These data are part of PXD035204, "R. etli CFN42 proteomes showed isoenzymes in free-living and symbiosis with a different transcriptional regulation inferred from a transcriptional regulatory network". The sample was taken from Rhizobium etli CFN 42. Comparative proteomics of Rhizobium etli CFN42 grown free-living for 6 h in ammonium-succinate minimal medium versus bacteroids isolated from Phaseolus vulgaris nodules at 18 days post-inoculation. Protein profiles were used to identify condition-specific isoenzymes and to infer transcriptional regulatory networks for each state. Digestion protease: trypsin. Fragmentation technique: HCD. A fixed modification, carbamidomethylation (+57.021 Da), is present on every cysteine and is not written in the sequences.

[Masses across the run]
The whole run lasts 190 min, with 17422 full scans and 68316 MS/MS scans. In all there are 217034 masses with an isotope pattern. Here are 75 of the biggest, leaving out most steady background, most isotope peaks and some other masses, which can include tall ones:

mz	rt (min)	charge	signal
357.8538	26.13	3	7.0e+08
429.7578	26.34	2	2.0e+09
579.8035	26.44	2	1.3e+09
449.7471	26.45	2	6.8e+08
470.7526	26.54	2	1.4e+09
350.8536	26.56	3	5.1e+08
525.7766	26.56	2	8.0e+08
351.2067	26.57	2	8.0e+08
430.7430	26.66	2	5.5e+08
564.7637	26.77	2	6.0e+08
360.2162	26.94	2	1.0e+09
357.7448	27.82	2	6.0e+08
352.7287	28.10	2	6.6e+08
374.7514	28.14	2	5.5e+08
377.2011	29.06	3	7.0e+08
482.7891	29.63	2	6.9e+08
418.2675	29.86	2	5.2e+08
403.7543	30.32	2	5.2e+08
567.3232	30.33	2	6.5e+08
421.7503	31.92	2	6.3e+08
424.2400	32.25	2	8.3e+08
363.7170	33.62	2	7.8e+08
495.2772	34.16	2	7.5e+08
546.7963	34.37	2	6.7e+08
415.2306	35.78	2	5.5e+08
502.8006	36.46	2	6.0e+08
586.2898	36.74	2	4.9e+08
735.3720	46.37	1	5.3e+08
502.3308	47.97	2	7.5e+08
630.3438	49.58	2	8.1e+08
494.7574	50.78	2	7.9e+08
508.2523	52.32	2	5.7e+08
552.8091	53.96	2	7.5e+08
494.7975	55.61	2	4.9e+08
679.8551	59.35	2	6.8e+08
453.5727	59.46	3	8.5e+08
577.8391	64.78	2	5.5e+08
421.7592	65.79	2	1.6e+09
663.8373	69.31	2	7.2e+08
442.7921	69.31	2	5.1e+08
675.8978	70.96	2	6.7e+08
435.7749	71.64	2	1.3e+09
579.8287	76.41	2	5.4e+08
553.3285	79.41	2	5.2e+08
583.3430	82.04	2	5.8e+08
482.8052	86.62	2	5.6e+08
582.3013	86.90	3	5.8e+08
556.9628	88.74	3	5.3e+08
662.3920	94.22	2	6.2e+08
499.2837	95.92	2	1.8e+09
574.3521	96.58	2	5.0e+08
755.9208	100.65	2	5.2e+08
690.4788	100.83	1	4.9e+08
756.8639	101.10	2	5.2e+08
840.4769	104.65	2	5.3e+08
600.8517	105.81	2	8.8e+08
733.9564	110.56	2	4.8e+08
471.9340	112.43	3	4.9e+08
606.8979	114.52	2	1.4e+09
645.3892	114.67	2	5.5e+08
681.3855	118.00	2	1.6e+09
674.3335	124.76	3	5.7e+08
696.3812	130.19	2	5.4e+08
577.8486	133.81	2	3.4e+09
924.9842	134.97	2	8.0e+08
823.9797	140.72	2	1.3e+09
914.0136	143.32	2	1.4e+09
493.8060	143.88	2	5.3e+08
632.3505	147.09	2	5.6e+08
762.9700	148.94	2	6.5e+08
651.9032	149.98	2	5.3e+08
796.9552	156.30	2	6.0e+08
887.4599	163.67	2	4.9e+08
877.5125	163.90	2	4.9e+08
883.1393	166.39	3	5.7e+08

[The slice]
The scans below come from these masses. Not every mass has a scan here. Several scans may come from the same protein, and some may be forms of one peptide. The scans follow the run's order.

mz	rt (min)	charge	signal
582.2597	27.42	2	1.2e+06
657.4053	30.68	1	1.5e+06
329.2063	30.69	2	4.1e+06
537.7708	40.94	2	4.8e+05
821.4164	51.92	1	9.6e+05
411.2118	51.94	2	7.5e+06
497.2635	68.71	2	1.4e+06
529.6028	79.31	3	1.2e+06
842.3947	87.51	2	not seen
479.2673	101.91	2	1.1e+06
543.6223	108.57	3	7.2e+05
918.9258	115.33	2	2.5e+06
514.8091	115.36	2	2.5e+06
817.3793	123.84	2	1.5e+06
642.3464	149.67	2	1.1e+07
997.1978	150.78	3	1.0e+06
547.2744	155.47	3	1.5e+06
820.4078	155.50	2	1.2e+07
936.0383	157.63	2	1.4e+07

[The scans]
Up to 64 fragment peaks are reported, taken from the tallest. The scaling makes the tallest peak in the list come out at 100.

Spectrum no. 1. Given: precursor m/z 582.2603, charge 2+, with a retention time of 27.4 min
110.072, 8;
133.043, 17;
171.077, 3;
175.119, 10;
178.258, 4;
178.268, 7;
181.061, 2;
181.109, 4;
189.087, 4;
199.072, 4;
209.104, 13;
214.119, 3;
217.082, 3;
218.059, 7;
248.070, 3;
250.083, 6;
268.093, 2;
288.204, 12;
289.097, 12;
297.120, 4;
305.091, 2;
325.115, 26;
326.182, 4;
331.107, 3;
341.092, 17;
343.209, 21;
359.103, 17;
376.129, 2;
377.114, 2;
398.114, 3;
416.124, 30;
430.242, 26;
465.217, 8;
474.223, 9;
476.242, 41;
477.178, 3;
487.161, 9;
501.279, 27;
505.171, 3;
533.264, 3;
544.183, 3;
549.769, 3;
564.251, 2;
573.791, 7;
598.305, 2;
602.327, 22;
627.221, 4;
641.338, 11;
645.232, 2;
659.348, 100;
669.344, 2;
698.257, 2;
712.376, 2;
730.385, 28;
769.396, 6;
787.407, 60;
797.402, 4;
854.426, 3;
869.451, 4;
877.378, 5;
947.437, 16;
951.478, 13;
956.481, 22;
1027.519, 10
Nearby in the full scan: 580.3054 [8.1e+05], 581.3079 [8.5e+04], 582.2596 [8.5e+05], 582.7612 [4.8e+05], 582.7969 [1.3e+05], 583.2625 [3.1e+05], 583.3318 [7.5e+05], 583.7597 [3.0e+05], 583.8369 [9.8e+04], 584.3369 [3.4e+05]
Candidates, best first: {"ESCGAGTASPAR": "99%"}
Protein: Probable transcriptional regulator protein, LacI family (RHE_CH01719, Q2K9H2)
Labelled peaks: 175.119 y1, 343.209 y3, 430.242 y4, 501.279 y5, 602.327 y6, 659.348 y7, 730.385 y8, 787.407 y9, 947.437 y10, 474.223 y10++, 217.082 b2, 377.114 b3, 505.171 b5, 326.182 y3-NH3, 641.338 y7-H2O, 712.376 y8-H2O, 769.396 y9-H2O, 465.217 y10-H2O++, 199.072 b2-H2O, 359.103 b3-H2O, 416.124 b4-H2O, 487.161 b5-H2O, 544.183 b6-H2O, 645.232 b7-H2O, 189.087 a2, 477.178 a5, 218.059 internal CG, 248.070 internal SC, 289.097 internal CGA, 305.091 internal SCG, 376.129 internal SCGA, 133.043 immonium C(cam)
Likely interfering peptide: VNPGGAAQSAHR (2+, m/z 582.80): 214.119 b2, 598.305 y5, 669.344 y6, 797.402 y8, 854.426 y9, 951.478 y10

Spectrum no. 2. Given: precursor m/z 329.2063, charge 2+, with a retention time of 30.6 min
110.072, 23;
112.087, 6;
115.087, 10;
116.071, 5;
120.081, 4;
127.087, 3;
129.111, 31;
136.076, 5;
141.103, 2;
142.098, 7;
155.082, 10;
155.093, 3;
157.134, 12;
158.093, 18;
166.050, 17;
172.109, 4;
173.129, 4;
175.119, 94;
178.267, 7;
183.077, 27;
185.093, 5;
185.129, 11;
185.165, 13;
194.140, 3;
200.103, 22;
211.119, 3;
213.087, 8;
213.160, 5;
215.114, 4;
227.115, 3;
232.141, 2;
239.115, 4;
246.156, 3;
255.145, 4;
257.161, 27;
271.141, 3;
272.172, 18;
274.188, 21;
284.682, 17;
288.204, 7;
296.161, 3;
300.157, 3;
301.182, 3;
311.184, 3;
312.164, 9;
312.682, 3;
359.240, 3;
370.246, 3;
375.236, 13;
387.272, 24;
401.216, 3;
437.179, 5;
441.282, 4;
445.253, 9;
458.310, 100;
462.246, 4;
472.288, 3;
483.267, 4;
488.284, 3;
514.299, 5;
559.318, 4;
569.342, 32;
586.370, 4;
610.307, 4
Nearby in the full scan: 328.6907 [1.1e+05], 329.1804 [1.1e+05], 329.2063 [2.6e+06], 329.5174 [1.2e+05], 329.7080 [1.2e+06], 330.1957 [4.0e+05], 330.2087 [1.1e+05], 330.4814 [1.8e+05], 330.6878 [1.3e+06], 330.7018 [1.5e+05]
Candidates, best first: {"AGAAVIR": "95%"}
Protein: a variant or close relative of Probable sarcosine oxidase protein (RHE_CH02857, Q2K6B1)
Labelled peaks: 175.119 y1, 288.204 y2, 387.272 y3, 458.310 y4, 586.370 y6, 200.103 b3, 271.141 b4, 158.093 y1-NH3, 370.246 y3-NH3, 441.282 y4-NH3, 569.342 y6-NH3, 172.109 a3, 185.165 internal VI-CO, 213.160 internal VI, 112.087 immonium R-NH3

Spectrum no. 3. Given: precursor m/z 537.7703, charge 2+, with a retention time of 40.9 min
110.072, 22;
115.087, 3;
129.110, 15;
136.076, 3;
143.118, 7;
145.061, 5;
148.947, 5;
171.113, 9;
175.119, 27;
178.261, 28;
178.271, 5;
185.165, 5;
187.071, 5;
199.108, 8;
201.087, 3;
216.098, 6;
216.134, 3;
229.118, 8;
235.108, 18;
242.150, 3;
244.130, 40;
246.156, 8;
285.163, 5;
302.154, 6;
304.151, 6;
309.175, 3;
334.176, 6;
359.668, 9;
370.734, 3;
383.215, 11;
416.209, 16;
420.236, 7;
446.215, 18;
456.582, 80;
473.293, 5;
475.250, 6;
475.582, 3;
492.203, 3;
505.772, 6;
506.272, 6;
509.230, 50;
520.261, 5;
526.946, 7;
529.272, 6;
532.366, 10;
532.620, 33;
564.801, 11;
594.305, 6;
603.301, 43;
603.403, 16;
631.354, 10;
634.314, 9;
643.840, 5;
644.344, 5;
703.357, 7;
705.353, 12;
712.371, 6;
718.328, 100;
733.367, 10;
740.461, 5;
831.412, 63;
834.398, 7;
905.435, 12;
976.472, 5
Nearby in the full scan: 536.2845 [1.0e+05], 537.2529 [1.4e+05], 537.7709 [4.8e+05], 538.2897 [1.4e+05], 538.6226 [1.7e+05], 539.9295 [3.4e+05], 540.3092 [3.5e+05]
Candidates, best first: {"SGVIDGYHAR": "99%"}
Protein: Leucine-responsive transcriptional regulator protein, AsnC family (aldR, Q2K9C2)
Labelled peaks: 175.119 y1, 246.156 y2, 383.215 y3, 603.301 y5, 302.154 y5++, 718.328 y6, 359.668 y6++, 831.412 y7, 416.209 y7++, 145.061 b2, 244.130 b3, 216.134 a3, 229.118 internal ID, 110.072 immonium H, 136.076 immonium Y

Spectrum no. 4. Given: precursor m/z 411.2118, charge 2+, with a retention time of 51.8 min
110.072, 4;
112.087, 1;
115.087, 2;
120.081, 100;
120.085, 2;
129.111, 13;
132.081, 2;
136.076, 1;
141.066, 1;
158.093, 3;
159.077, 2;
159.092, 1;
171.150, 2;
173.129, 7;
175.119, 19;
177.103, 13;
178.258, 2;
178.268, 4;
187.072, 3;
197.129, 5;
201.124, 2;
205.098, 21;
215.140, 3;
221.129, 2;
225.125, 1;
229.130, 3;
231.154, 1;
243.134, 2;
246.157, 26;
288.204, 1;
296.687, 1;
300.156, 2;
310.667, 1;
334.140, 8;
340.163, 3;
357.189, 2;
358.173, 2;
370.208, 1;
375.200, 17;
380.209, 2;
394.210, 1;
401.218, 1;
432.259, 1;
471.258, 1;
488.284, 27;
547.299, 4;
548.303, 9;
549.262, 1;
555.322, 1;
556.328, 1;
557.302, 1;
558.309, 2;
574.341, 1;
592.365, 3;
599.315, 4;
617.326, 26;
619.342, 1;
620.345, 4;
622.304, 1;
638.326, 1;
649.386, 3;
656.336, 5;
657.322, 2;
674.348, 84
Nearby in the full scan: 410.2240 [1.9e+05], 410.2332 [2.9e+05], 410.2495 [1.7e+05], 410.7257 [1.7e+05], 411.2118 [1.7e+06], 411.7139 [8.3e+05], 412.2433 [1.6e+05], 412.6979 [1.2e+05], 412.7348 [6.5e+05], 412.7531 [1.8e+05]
Candidates, best first: {"FGEIEAR": "99%"}
Protein: Peptide chain release factor 1 (prfA, Q2K3T1)
Labelled peaks: 175.119 y1, 246.157 y2, 375.200 y3, 488.284 y4, 617.326 y5, 674.348 y6, 205.098 b2, 334.140 b3, 158.093 y1-NH3, 229.130 y2-NH3, 357.189 y3-H2O, 358.173 y3-NH3, 471.258 y4-NH3, 599.315 y5-H2O, 656.336 y6-H2O, 657.322 y6-NH3, 177.103 a2, 159.077 internal GE-CO, 187.072 internal GE, 215.140 internal EI-CO, 225.125 internal EI-H2O, 243.134 internal EI, 300.156 internal GEI, 112.087 immonium R-NH3, 120.081 immonium F

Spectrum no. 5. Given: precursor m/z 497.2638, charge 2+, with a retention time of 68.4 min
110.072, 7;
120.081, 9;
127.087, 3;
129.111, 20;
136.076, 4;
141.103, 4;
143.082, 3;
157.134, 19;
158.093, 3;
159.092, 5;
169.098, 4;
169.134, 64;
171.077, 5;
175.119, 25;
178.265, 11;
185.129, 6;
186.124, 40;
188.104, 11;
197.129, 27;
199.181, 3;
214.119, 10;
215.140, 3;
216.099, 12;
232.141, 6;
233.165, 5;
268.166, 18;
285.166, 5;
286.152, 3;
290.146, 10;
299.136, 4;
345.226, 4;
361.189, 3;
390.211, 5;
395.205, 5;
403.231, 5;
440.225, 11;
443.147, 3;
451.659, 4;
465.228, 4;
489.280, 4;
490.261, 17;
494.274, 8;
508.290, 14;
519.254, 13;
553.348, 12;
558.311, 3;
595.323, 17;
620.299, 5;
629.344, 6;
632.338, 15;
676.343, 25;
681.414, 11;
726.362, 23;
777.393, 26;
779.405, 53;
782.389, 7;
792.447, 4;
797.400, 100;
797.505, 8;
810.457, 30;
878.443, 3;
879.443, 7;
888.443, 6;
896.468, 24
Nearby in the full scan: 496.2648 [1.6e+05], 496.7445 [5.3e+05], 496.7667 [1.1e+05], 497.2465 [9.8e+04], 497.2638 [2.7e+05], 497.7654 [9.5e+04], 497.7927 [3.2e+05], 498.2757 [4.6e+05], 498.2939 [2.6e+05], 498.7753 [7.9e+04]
Candidates, best first: {"PVAMTVYGR": "99%"}
Protein: Probable sarcosine oxidase protein (RHE_CH02857, Q2K6B1)
Labelled peaks: 175.119 y1, 232.141 y2, 395.205 y3, 494.274 y4, 595.323 y5, 726.362 y6, 797.400 y7, 896.468 y8, 197.129 b2, 268.166 b3, 158.093 y1-NH3, 879.443 y8-NH3, 440.225 y8-NH3++, 169.134 a2, 136.076 immonium Y

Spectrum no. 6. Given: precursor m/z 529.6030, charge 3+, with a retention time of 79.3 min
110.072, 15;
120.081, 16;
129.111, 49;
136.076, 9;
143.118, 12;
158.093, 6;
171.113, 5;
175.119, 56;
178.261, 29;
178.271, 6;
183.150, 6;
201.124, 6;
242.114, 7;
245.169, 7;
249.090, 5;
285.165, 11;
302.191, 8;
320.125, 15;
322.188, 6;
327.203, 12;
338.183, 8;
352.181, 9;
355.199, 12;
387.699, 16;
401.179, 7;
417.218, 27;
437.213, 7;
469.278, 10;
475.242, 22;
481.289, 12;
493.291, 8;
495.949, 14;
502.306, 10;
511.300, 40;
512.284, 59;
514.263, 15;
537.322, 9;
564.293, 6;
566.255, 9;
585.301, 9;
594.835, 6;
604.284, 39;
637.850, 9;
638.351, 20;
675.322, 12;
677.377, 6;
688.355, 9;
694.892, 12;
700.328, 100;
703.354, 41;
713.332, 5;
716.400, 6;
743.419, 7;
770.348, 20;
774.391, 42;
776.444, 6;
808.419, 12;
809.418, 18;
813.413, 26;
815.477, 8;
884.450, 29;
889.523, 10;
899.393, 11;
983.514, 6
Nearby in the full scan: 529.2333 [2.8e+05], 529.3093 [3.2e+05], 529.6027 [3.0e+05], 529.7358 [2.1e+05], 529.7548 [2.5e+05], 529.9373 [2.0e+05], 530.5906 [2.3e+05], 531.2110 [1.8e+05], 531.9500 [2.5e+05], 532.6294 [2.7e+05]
Candidates, best first: {"REDIADIAVEHYR": "99%"}
Protein: tRNA-dihydrouridine synthase (nifR, Q2K8V4)
Labelled peaks: 175.119 y1, 338.183 y2, 475.242 y3, 604.284 y4, 703.354 y5, 352.181 y5++, 774.391 y6, 387.699 y6++, 401.179 b3, 514.263 b4, 585.301 b5, 700.328 b6, 813.413 b7, 884.450 b8, 983.514 b9, 158.093 y1-NH3, 143.118 internal AV-CO, 171.113 internal AV, 437.213 internal AVEH, 110.072 immonium H, 136.076 immonium Y

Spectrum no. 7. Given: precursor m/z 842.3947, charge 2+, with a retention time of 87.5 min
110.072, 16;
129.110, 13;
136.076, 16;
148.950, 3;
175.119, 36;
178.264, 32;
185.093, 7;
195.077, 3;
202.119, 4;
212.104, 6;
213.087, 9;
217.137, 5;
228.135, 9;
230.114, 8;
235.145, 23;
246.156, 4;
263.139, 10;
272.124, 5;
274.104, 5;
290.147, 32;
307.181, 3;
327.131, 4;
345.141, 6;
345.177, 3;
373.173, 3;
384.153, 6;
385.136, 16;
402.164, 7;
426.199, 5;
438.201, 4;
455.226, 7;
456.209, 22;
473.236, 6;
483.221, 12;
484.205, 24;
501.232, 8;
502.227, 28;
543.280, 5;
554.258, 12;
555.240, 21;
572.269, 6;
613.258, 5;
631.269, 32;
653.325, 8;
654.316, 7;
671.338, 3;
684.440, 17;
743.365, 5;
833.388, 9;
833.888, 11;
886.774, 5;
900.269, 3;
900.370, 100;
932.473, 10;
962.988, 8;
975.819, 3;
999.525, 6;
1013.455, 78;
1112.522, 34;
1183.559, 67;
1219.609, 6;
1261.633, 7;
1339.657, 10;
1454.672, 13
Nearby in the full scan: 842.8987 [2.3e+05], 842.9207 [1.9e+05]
Candidates, best first: {"QTDGVAVIGPDEPDDR": "99%"}
Protein: Probable sarcosine oxidase protein (RHE_CH02857, Q2K6B1)
Labelled peaks: 175.119 y1, 290.147 y2, 502.227 y4, 631.269 y5, 900.370 y8, 1013.455 y9, 1112.522 y10, 1183.559 y11, 1339.657 y13, 1454.672 y14, 230.114 b2, 345.141 b3, 402.164 b4, 501.232 b5, 572.269 b6, 671.338 b7, 613.258 y5-H2O, 212.104 b2-H2O, 213.087 b2-NH3, 327.131 b3-H2O, 384.153 b4-H2O, 385.136 b4-NH3, 483.221 b5-H2O, 484.205 b5-NH3, 554.258 b6-H2O, 555.240 b6-NH3, 653.325 b7-H2O, 654.316 b7-NH3, 202.119 a2, 473.236 a5, 833.388 parent-H2O++, 833.888 parent-NH3++, 228.135 internal GVA, 272.124 internal DGV, 274.104 internal TDG, 373.173 internal TDGV

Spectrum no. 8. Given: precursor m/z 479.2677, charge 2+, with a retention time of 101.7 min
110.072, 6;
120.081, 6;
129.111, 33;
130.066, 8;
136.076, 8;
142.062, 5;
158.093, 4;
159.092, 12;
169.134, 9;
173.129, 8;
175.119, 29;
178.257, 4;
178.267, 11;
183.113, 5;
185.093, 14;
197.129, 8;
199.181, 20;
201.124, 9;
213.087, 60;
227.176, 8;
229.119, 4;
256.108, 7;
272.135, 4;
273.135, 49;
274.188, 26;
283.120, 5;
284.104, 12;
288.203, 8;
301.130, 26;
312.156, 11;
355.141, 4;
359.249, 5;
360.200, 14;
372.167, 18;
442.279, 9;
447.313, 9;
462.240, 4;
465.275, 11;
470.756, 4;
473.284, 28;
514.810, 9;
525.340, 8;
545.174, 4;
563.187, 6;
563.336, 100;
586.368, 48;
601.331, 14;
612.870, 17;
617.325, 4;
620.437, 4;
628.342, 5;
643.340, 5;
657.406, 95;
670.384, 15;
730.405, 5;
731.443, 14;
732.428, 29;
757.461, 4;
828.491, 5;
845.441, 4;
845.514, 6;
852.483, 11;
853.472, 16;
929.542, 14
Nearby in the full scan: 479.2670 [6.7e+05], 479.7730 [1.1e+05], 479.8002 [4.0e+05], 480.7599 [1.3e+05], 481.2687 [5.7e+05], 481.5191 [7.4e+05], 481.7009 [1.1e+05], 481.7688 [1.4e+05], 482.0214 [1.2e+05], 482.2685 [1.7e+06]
Candidates, best first: {"NWALLANR": "99%"}
Protein: Probable sarcosine oxidase protein (RHE_CH02857, Q2K6B1)
Labelled peaks: 175.119 y1, 360.200 y3, 473.284 y4, 586.368 y5, 657.406 y6, 301.130 b2, 372.167 b3, 158.093 y1-NH3, 272.135 y2-NH3, 283.120 b2-H2O, 284.104 b2-NH3, 355.141 b3-NH3, 273.135 a2, 470.756 parent-NH3++, 159.092 immonium W

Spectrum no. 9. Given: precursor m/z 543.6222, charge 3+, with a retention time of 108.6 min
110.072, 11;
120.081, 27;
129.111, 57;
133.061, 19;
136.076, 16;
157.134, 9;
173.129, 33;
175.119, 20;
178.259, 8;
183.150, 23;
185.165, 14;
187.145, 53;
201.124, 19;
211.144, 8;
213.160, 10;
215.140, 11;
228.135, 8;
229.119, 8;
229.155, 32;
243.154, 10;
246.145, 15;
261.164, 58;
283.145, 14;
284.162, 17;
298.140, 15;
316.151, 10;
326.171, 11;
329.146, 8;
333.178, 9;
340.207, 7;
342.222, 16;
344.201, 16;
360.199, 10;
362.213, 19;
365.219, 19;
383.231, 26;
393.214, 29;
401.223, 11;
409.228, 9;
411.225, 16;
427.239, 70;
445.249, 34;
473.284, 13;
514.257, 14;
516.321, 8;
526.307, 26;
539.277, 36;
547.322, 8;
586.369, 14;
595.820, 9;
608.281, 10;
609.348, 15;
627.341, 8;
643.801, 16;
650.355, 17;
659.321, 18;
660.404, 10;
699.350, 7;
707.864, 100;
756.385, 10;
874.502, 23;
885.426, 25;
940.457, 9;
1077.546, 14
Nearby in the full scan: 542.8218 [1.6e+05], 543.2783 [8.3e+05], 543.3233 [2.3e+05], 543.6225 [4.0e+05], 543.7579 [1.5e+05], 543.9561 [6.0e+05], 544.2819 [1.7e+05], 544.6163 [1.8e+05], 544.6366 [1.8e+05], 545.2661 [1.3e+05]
Against scan 8, this peptide measures about 671.32 Da heavier. Recurring here: that scan's y1, y3, y4 and y5.
Candidates, best first: {"TIDADRNWALLANR": "90%"}
Protein: Probable sarcosine oxidase protein (RHE_CH02857, Q2K6B1)
Labelled peaks: 175.119 y1, 360.199 y3, 473.284 y4, 586.369 y5, 650.355 y11++, 707.864 y12++, 215.140 b2, 699.350 y12-NH3++, 187.145 a2

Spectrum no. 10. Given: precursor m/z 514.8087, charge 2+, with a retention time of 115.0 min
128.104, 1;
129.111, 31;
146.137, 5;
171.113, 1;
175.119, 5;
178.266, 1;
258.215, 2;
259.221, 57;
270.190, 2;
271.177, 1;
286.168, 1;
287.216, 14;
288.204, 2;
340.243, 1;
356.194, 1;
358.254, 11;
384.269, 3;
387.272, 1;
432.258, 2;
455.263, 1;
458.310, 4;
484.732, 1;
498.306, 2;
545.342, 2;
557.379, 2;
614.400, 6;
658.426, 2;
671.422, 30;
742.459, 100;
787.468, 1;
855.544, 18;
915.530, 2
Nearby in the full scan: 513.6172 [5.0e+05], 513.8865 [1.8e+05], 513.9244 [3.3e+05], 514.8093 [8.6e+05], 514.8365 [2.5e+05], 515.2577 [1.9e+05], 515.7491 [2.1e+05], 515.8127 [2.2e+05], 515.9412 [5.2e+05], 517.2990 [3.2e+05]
Candidates, best first: {"LGAELLLSGR": "90%"}
Protein: Probable sarcosine oxidase protein (RHE_CH02857, Q2K6B1)
Labelled peaks: 175.119 y1, 432.258 y4, 545.342 y5, 658.426 y6, 787.468 y7, 915.530 y9, 171.113 b2

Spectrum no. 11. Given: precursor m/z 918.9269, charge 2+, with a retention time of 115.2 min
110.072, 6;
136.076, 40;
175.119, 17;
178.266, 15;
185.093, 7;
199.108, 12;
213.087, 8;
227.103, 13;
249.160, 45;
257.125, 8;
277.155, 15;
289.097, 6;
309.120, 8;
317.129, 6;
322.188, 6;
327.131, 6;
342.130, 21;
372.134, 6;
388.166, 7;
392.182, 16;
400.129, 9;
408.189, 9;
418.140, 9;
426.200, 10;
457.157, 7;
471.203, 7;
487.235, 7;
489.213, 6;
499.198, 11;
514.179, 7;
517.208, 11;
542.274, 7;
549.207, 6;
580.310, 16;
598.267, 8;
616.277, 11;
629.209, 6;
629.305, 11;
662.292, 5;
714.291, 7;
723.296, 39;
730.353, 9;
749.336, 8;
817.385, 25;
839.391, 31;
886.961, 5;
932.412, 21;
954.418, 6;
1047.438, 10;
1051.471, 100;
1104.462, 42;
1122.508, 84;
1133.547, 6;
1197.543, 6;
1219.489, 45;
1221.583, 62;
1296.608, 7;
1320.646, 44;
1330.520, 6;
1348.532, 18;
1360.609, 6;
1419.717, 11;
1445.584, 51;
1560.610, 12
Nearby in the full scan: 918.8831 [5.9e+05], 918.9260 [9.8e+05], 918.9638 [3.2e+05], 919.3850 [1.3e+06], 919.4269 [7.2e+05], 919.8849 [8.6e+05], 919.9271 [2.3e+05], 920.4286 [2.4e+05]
Candidates, best first: {"EAGCVVVAPDGSDYLER": "99%"}
Protein: Probable sarcosine oxidase protein (RHE_CH02857, Q2K6B1)
Labelled peaks: 175.119 y1, 580.310 y4, 839.391 y7, 954.418 y8, 1051.471 y9, 1122.508 y10, 1221.583 y11, 1320.646 y12, 1419.717 y13, 418.140 b4, 517.208 b5, 616.277 b6, 400.129 b4-H2O, 499.198 b5-H2O, 598.267 b6-H2O, 489.213 a5, 185.093 internal PD-CO, 213.087 internal PD, 249.160 internal YL-CO, 277.155 internal YL, 289.097 internal AGC, 317.129 internal GCV, 388.166 internal AGCV, 392.182 internal DYL, 136.076 immonium Y

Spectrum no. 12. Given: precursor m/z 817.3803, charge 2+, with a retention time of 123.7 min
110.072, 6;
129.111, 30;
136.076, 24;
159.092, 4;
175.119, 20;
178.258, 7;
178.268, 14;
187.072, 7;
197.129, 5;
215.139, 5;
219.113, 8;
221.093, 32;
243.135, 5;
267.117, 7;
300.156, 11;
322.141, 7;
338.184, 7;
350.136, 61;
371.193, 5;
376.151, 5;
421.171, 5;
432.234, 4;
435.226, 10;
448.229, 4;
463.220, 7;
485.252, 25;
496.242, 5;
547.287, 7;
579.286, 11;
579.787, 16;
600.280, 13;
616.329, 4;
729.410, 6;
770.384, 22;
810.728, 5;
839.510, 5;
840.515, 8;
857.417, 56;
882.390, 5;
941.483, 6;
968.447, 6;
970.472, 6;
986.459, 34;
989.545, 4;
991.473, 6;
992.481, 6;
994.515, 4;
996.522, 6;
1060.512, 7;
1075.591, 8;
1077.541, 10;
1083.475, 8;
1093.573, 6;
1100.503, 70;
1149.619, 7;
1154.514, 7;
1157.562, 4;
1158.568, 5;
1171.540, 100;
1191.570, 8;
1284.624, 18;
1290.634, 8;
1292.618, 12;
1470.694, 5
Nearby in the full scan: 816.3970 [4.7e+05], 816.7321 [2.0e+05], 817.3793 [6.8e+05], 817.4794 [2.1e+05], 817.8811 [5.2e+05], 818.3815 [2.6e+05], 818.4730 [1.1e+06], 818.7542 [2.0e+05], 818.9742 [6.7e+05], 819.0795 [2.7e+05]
Candidates, best first: {"YGEIANESGIDFYR": "99%"}
Protein: Probable sarcosine oxidase protein (RHE_CH02857, Q2K6B1)
Labelled peaks: 175.119 y1, 338.184 y2, 485.252 y3, 600.280 y4, 770.384 y6, 857.417 y7, 986.459 y8, 1100.503 y9, 1171.540 y10, 1284.624 y11, 1470.694 y13, 221.093 b2, 350.136 b3, 463.220 b4, 968.447 y8-H2O, 1083.475 y9-NH3, 1154.514 y10-NH3, 322.141 a3, 435.226 a4, 187.072 internal GE, 215.139 internal EI-CO, 243.135 internal EI, 300.156 internal GEI, 371.193 internal GEIA, 136.076 immonium Y

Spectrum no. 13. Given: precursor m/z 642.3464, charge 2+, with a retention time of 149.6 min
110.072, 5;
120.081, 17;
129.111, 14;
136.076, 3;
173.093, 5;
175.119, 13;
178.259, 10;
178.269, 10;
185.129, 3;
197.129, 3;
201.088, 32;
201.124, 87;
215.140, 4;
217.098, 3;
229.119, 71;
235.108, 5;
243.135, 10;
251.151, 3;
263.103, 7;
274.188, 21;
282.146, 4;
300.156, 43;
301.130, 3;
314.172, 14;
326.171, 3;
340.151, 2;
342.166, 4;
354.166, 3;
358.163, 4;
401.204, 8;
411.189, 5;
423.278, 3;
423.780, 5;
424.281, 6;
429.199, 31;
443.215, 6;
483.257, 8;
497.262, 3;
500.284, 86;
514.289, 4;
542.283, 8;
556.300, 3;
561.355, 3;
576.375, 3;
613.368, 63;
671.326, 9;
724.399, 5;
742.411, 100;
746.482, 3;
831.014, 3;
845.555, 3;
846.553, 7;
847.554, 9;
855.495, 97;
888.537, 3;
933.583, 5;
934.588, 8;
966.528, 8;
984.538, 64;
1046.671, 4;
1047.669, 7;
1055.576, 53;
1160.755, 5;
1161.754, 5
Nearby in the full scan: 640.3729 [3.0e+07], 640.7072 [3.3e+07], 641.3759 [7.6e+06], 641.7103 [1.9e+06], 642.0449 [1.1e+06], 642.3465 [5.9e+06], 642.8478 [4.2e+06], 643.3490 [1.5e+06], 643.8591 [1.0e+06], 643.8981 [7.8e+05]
Candidates, best first: {"DLAELELPEVR": "99%"}
Protein: Peptide chain release factor 1 (prfA, Q2K3T1)
Labelled peaks: 175.119 y1, 274.188 y2, 500.284 y4, 613.368 y5, 742.411 y6, 855.495 y7, 984.538 y8, 1055.576 y9, 229.119 b2, 300.156 b3, 429.199 b4, 542.283 b5, 671.326 b6, 483.257 y4-NH3, 724.399 y6-H2O, 966.528 y8-H2O, 282.146 b3-H2O, 411.189 b4-H2O, 201.124 a2, 401.204 a4, 514.289 a5, 173.093 internal AE-CO, 185.129 internal LA, 201.088 internal AE, 215.140 internal EL-CO, 243.135 internal EL, 314.172 internal LAE, 326.171 internal PEV, 443.215 internal AELE

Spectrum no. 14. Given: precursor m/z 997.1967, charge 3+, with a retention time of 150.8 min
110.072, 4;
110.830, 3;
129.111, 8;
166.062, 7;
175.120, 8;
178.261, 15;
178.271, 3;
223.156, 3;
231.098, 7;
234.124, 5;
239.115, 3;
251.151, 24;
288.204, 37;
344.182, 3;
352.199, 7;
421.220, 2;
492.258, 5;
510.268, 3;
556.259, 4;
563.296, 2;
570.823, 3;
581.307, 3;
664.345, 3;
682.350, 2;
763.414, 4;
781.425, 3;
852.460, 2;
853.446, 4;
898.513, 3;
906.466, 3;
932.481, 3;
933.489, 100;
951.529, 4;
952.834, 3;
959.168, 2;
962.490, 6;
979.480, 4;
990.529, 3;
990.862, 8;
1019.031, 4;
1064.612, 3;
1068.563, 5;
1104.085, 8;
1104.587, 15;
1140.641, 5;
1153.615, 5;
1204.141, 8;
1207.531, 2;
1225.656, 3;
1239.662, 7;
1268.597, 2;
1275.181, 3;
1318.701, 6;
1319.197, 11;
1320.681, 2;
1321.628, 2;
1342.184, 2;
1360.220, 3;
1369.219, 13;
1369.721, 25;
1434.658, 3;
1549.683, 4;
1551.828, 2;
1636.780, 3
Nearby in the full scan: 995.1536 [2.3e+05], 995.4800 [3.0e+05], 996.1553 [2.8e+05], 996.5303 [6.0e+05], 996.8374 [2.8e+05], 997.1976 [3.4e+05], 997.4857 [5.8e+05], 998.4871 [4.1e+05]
Candidates, best first: {"IHTSAATVAVLPEAEEIDIEIRPEDIR as its M+2 isotope": "99%"}
Protein: Peptide chain release factor 1 (prfA, Q2K3T1)
Labelled peaks: 175.120 y1, 288.204 y2, 898.513 y7, 1140.641 y9, 570.823 y9++, 962.490 y16++, 1019.031 y17++, 1068.563 y18++, 1104.085 y19++, 1153.615 y20++, 1204.141 y21++, 1239.662 y22++, 1275.181 y23++, 1318.701 y24++, 1369.219 y25++, 251.151 b2, 352.199 b3, 510.268 b5, 581.307 b6, 682.350 b7, 781.425 b8, 852.460 b9, 951.529 b10, 1064.612 b11, 1360.220 y25-H2O++, 421.220 b4-H2O, 492.258 b5-H2O, 563.296 b6-H2O, 664.345 b7-H2O, 763.414 b8-H2O, 1342.184 b25-NH3++, 223.156 a2, 990.529 parent-H2O+++, 990.862 parent-NH3+++, 239.115 internal HT, 110.072 immonium H, 1104.587 y19++ iso1, 1319.197 y24++ iso1, 1369.721 y25++ iso1

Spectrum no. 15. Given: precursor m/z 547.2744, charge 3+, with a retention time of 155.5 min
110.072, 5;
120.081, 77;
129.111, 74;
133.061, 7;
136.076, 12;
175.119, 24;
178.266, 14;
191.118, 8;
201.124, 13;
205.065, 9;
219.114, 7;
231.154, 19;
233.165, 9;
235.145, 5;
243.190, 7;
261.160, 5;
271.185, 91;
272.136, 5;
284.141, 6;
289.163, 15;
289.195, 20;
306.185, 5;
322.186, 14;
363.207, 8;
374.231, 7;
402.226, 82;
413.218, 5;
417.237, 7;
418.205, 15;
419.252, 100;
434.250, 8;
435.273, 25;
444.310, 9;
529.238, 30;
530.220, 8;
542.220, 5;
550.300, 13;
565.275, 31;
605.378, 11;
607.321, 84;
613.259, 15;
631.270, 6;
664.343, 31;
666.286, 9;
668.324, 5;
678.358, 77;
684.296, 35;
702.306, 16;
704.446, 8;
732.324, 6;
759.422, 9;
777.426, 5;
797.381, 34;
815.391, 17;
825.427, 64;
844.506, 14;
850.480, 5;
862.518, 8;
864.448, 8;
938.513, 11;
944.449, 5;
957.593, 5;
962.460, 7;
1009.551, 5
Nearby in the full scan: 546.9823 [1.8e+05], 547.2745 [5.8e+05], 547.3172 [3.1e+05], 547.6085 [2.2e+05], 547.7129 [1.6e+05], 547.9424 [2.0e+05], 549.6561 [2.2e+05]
Candidates, best first: {"AGTGGSEAALFAGDLFR": "99%"}
Protein: Peptide chain release factor 1 (prfA, Q2K3T1)
Labelled peaks: 175.119 y1, 322.186 y2, 435.273 y3, 550.300 y4, 607.321 y5, 678.358 y6, 825.427 y7, 413.218 y7++, 938.513 y8, 1009.551 y9, 631.270 b8, 702.306 b9, 815.391 b10, 962.460 b11, 542.220 b7-H2O, 613.259 b8-H2O, 684.296 b9-H2O, 797.381 b10-H2O, 944.449 b11-H2O, 191.118 internal FA-CO, 219.114 internal FA, 233.165 internal LF-CO, 261.160 internal LF, 120.081 immonium F
Likely interfering peptide: LLHAGIVASLVNEFR (3+, m/z 546.98): 565.275 y4, 605.378 b6, 664.343 y5, 704.446 b7, 777.426 y6, 862.518 b9

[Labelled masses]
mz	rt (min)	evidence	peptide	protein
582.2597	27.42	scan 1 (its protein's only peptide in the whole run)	ESCGAGTASPAR	Probable transcriptional regulator protein, LacI family (Q2K9H2) (rests on one peptide)
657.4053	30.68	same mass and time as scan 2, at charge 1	AGAAVIR	a variant or close relative of Probable sarcosine oxidase protein (Q2K6B1)
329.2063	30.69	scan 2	AGAAVIR	a variant or close relative of Probable sarcosine oxidase protein (Q2K6B1)
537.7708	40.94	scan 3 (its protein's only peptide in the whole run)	SGVIDGYHAR	aldR (rests on one peptide)
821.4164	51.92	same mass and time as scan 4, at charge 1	FGEIEAR	prfA
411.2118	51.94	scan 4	FGEIEAR	prfA
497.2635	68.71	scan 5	PVAMTVYGR	Probable sarcosine oxidase protein (Q2K6B1)
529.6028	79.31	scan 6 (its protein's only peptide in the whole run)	REDIADIAVEHYR	nifR (rests on one peptide)
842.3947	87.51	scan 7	QTDGVAVIGPDEPDDR	Probable sarcosine oxidase protein (Q2K6B1)
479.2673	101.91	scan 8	NWALLANR	Probable sarcosine oxidase protein (Q2K6B1)
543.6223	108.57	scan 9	TIDADRNWALLANR	Probable sarcosine oxidase protein (Q2K6B1)
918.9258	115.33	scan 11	EAGCVVVAPDGSDYLER	Probable sarcosine oxidase protein (Q2K6B1)
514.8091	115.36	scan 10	LGAELLLSGR	Probable sarcosine oxidase protein (Q2K6B1)
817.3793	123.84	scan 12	YGEIANESGIDFYR	Probable sarcosine oxidase protein (Q2K6B1)
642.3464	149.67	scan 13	DLAELELPEVR	prfA
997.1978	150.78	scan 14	IHTSAATVAVLPEAEEIDIEIRPEDIR as its M+2 isotope	prfA
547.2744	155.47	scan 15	AGTGGSEAALFAGDLFR	prfA
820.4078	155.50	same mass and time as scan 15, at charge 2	AGTGGSEAALFAGDLFR	prfA
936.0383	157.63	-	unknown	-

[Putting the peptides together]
- Scans 2, 5, 7, 8, 9, 10, 11 and 12: 8 peptides of Probable sarcosine oxidase protein (RHE_CH02857, Q2K6B1) or of its close relatives.
- Scans 4, 13, 14 and 15: 4 peptides of Peptide chain release factor 1 (prfA, Q2K3T1). These scans cover residues 16-22, 77-87, 118-134 and 197-223 of its 359 residues.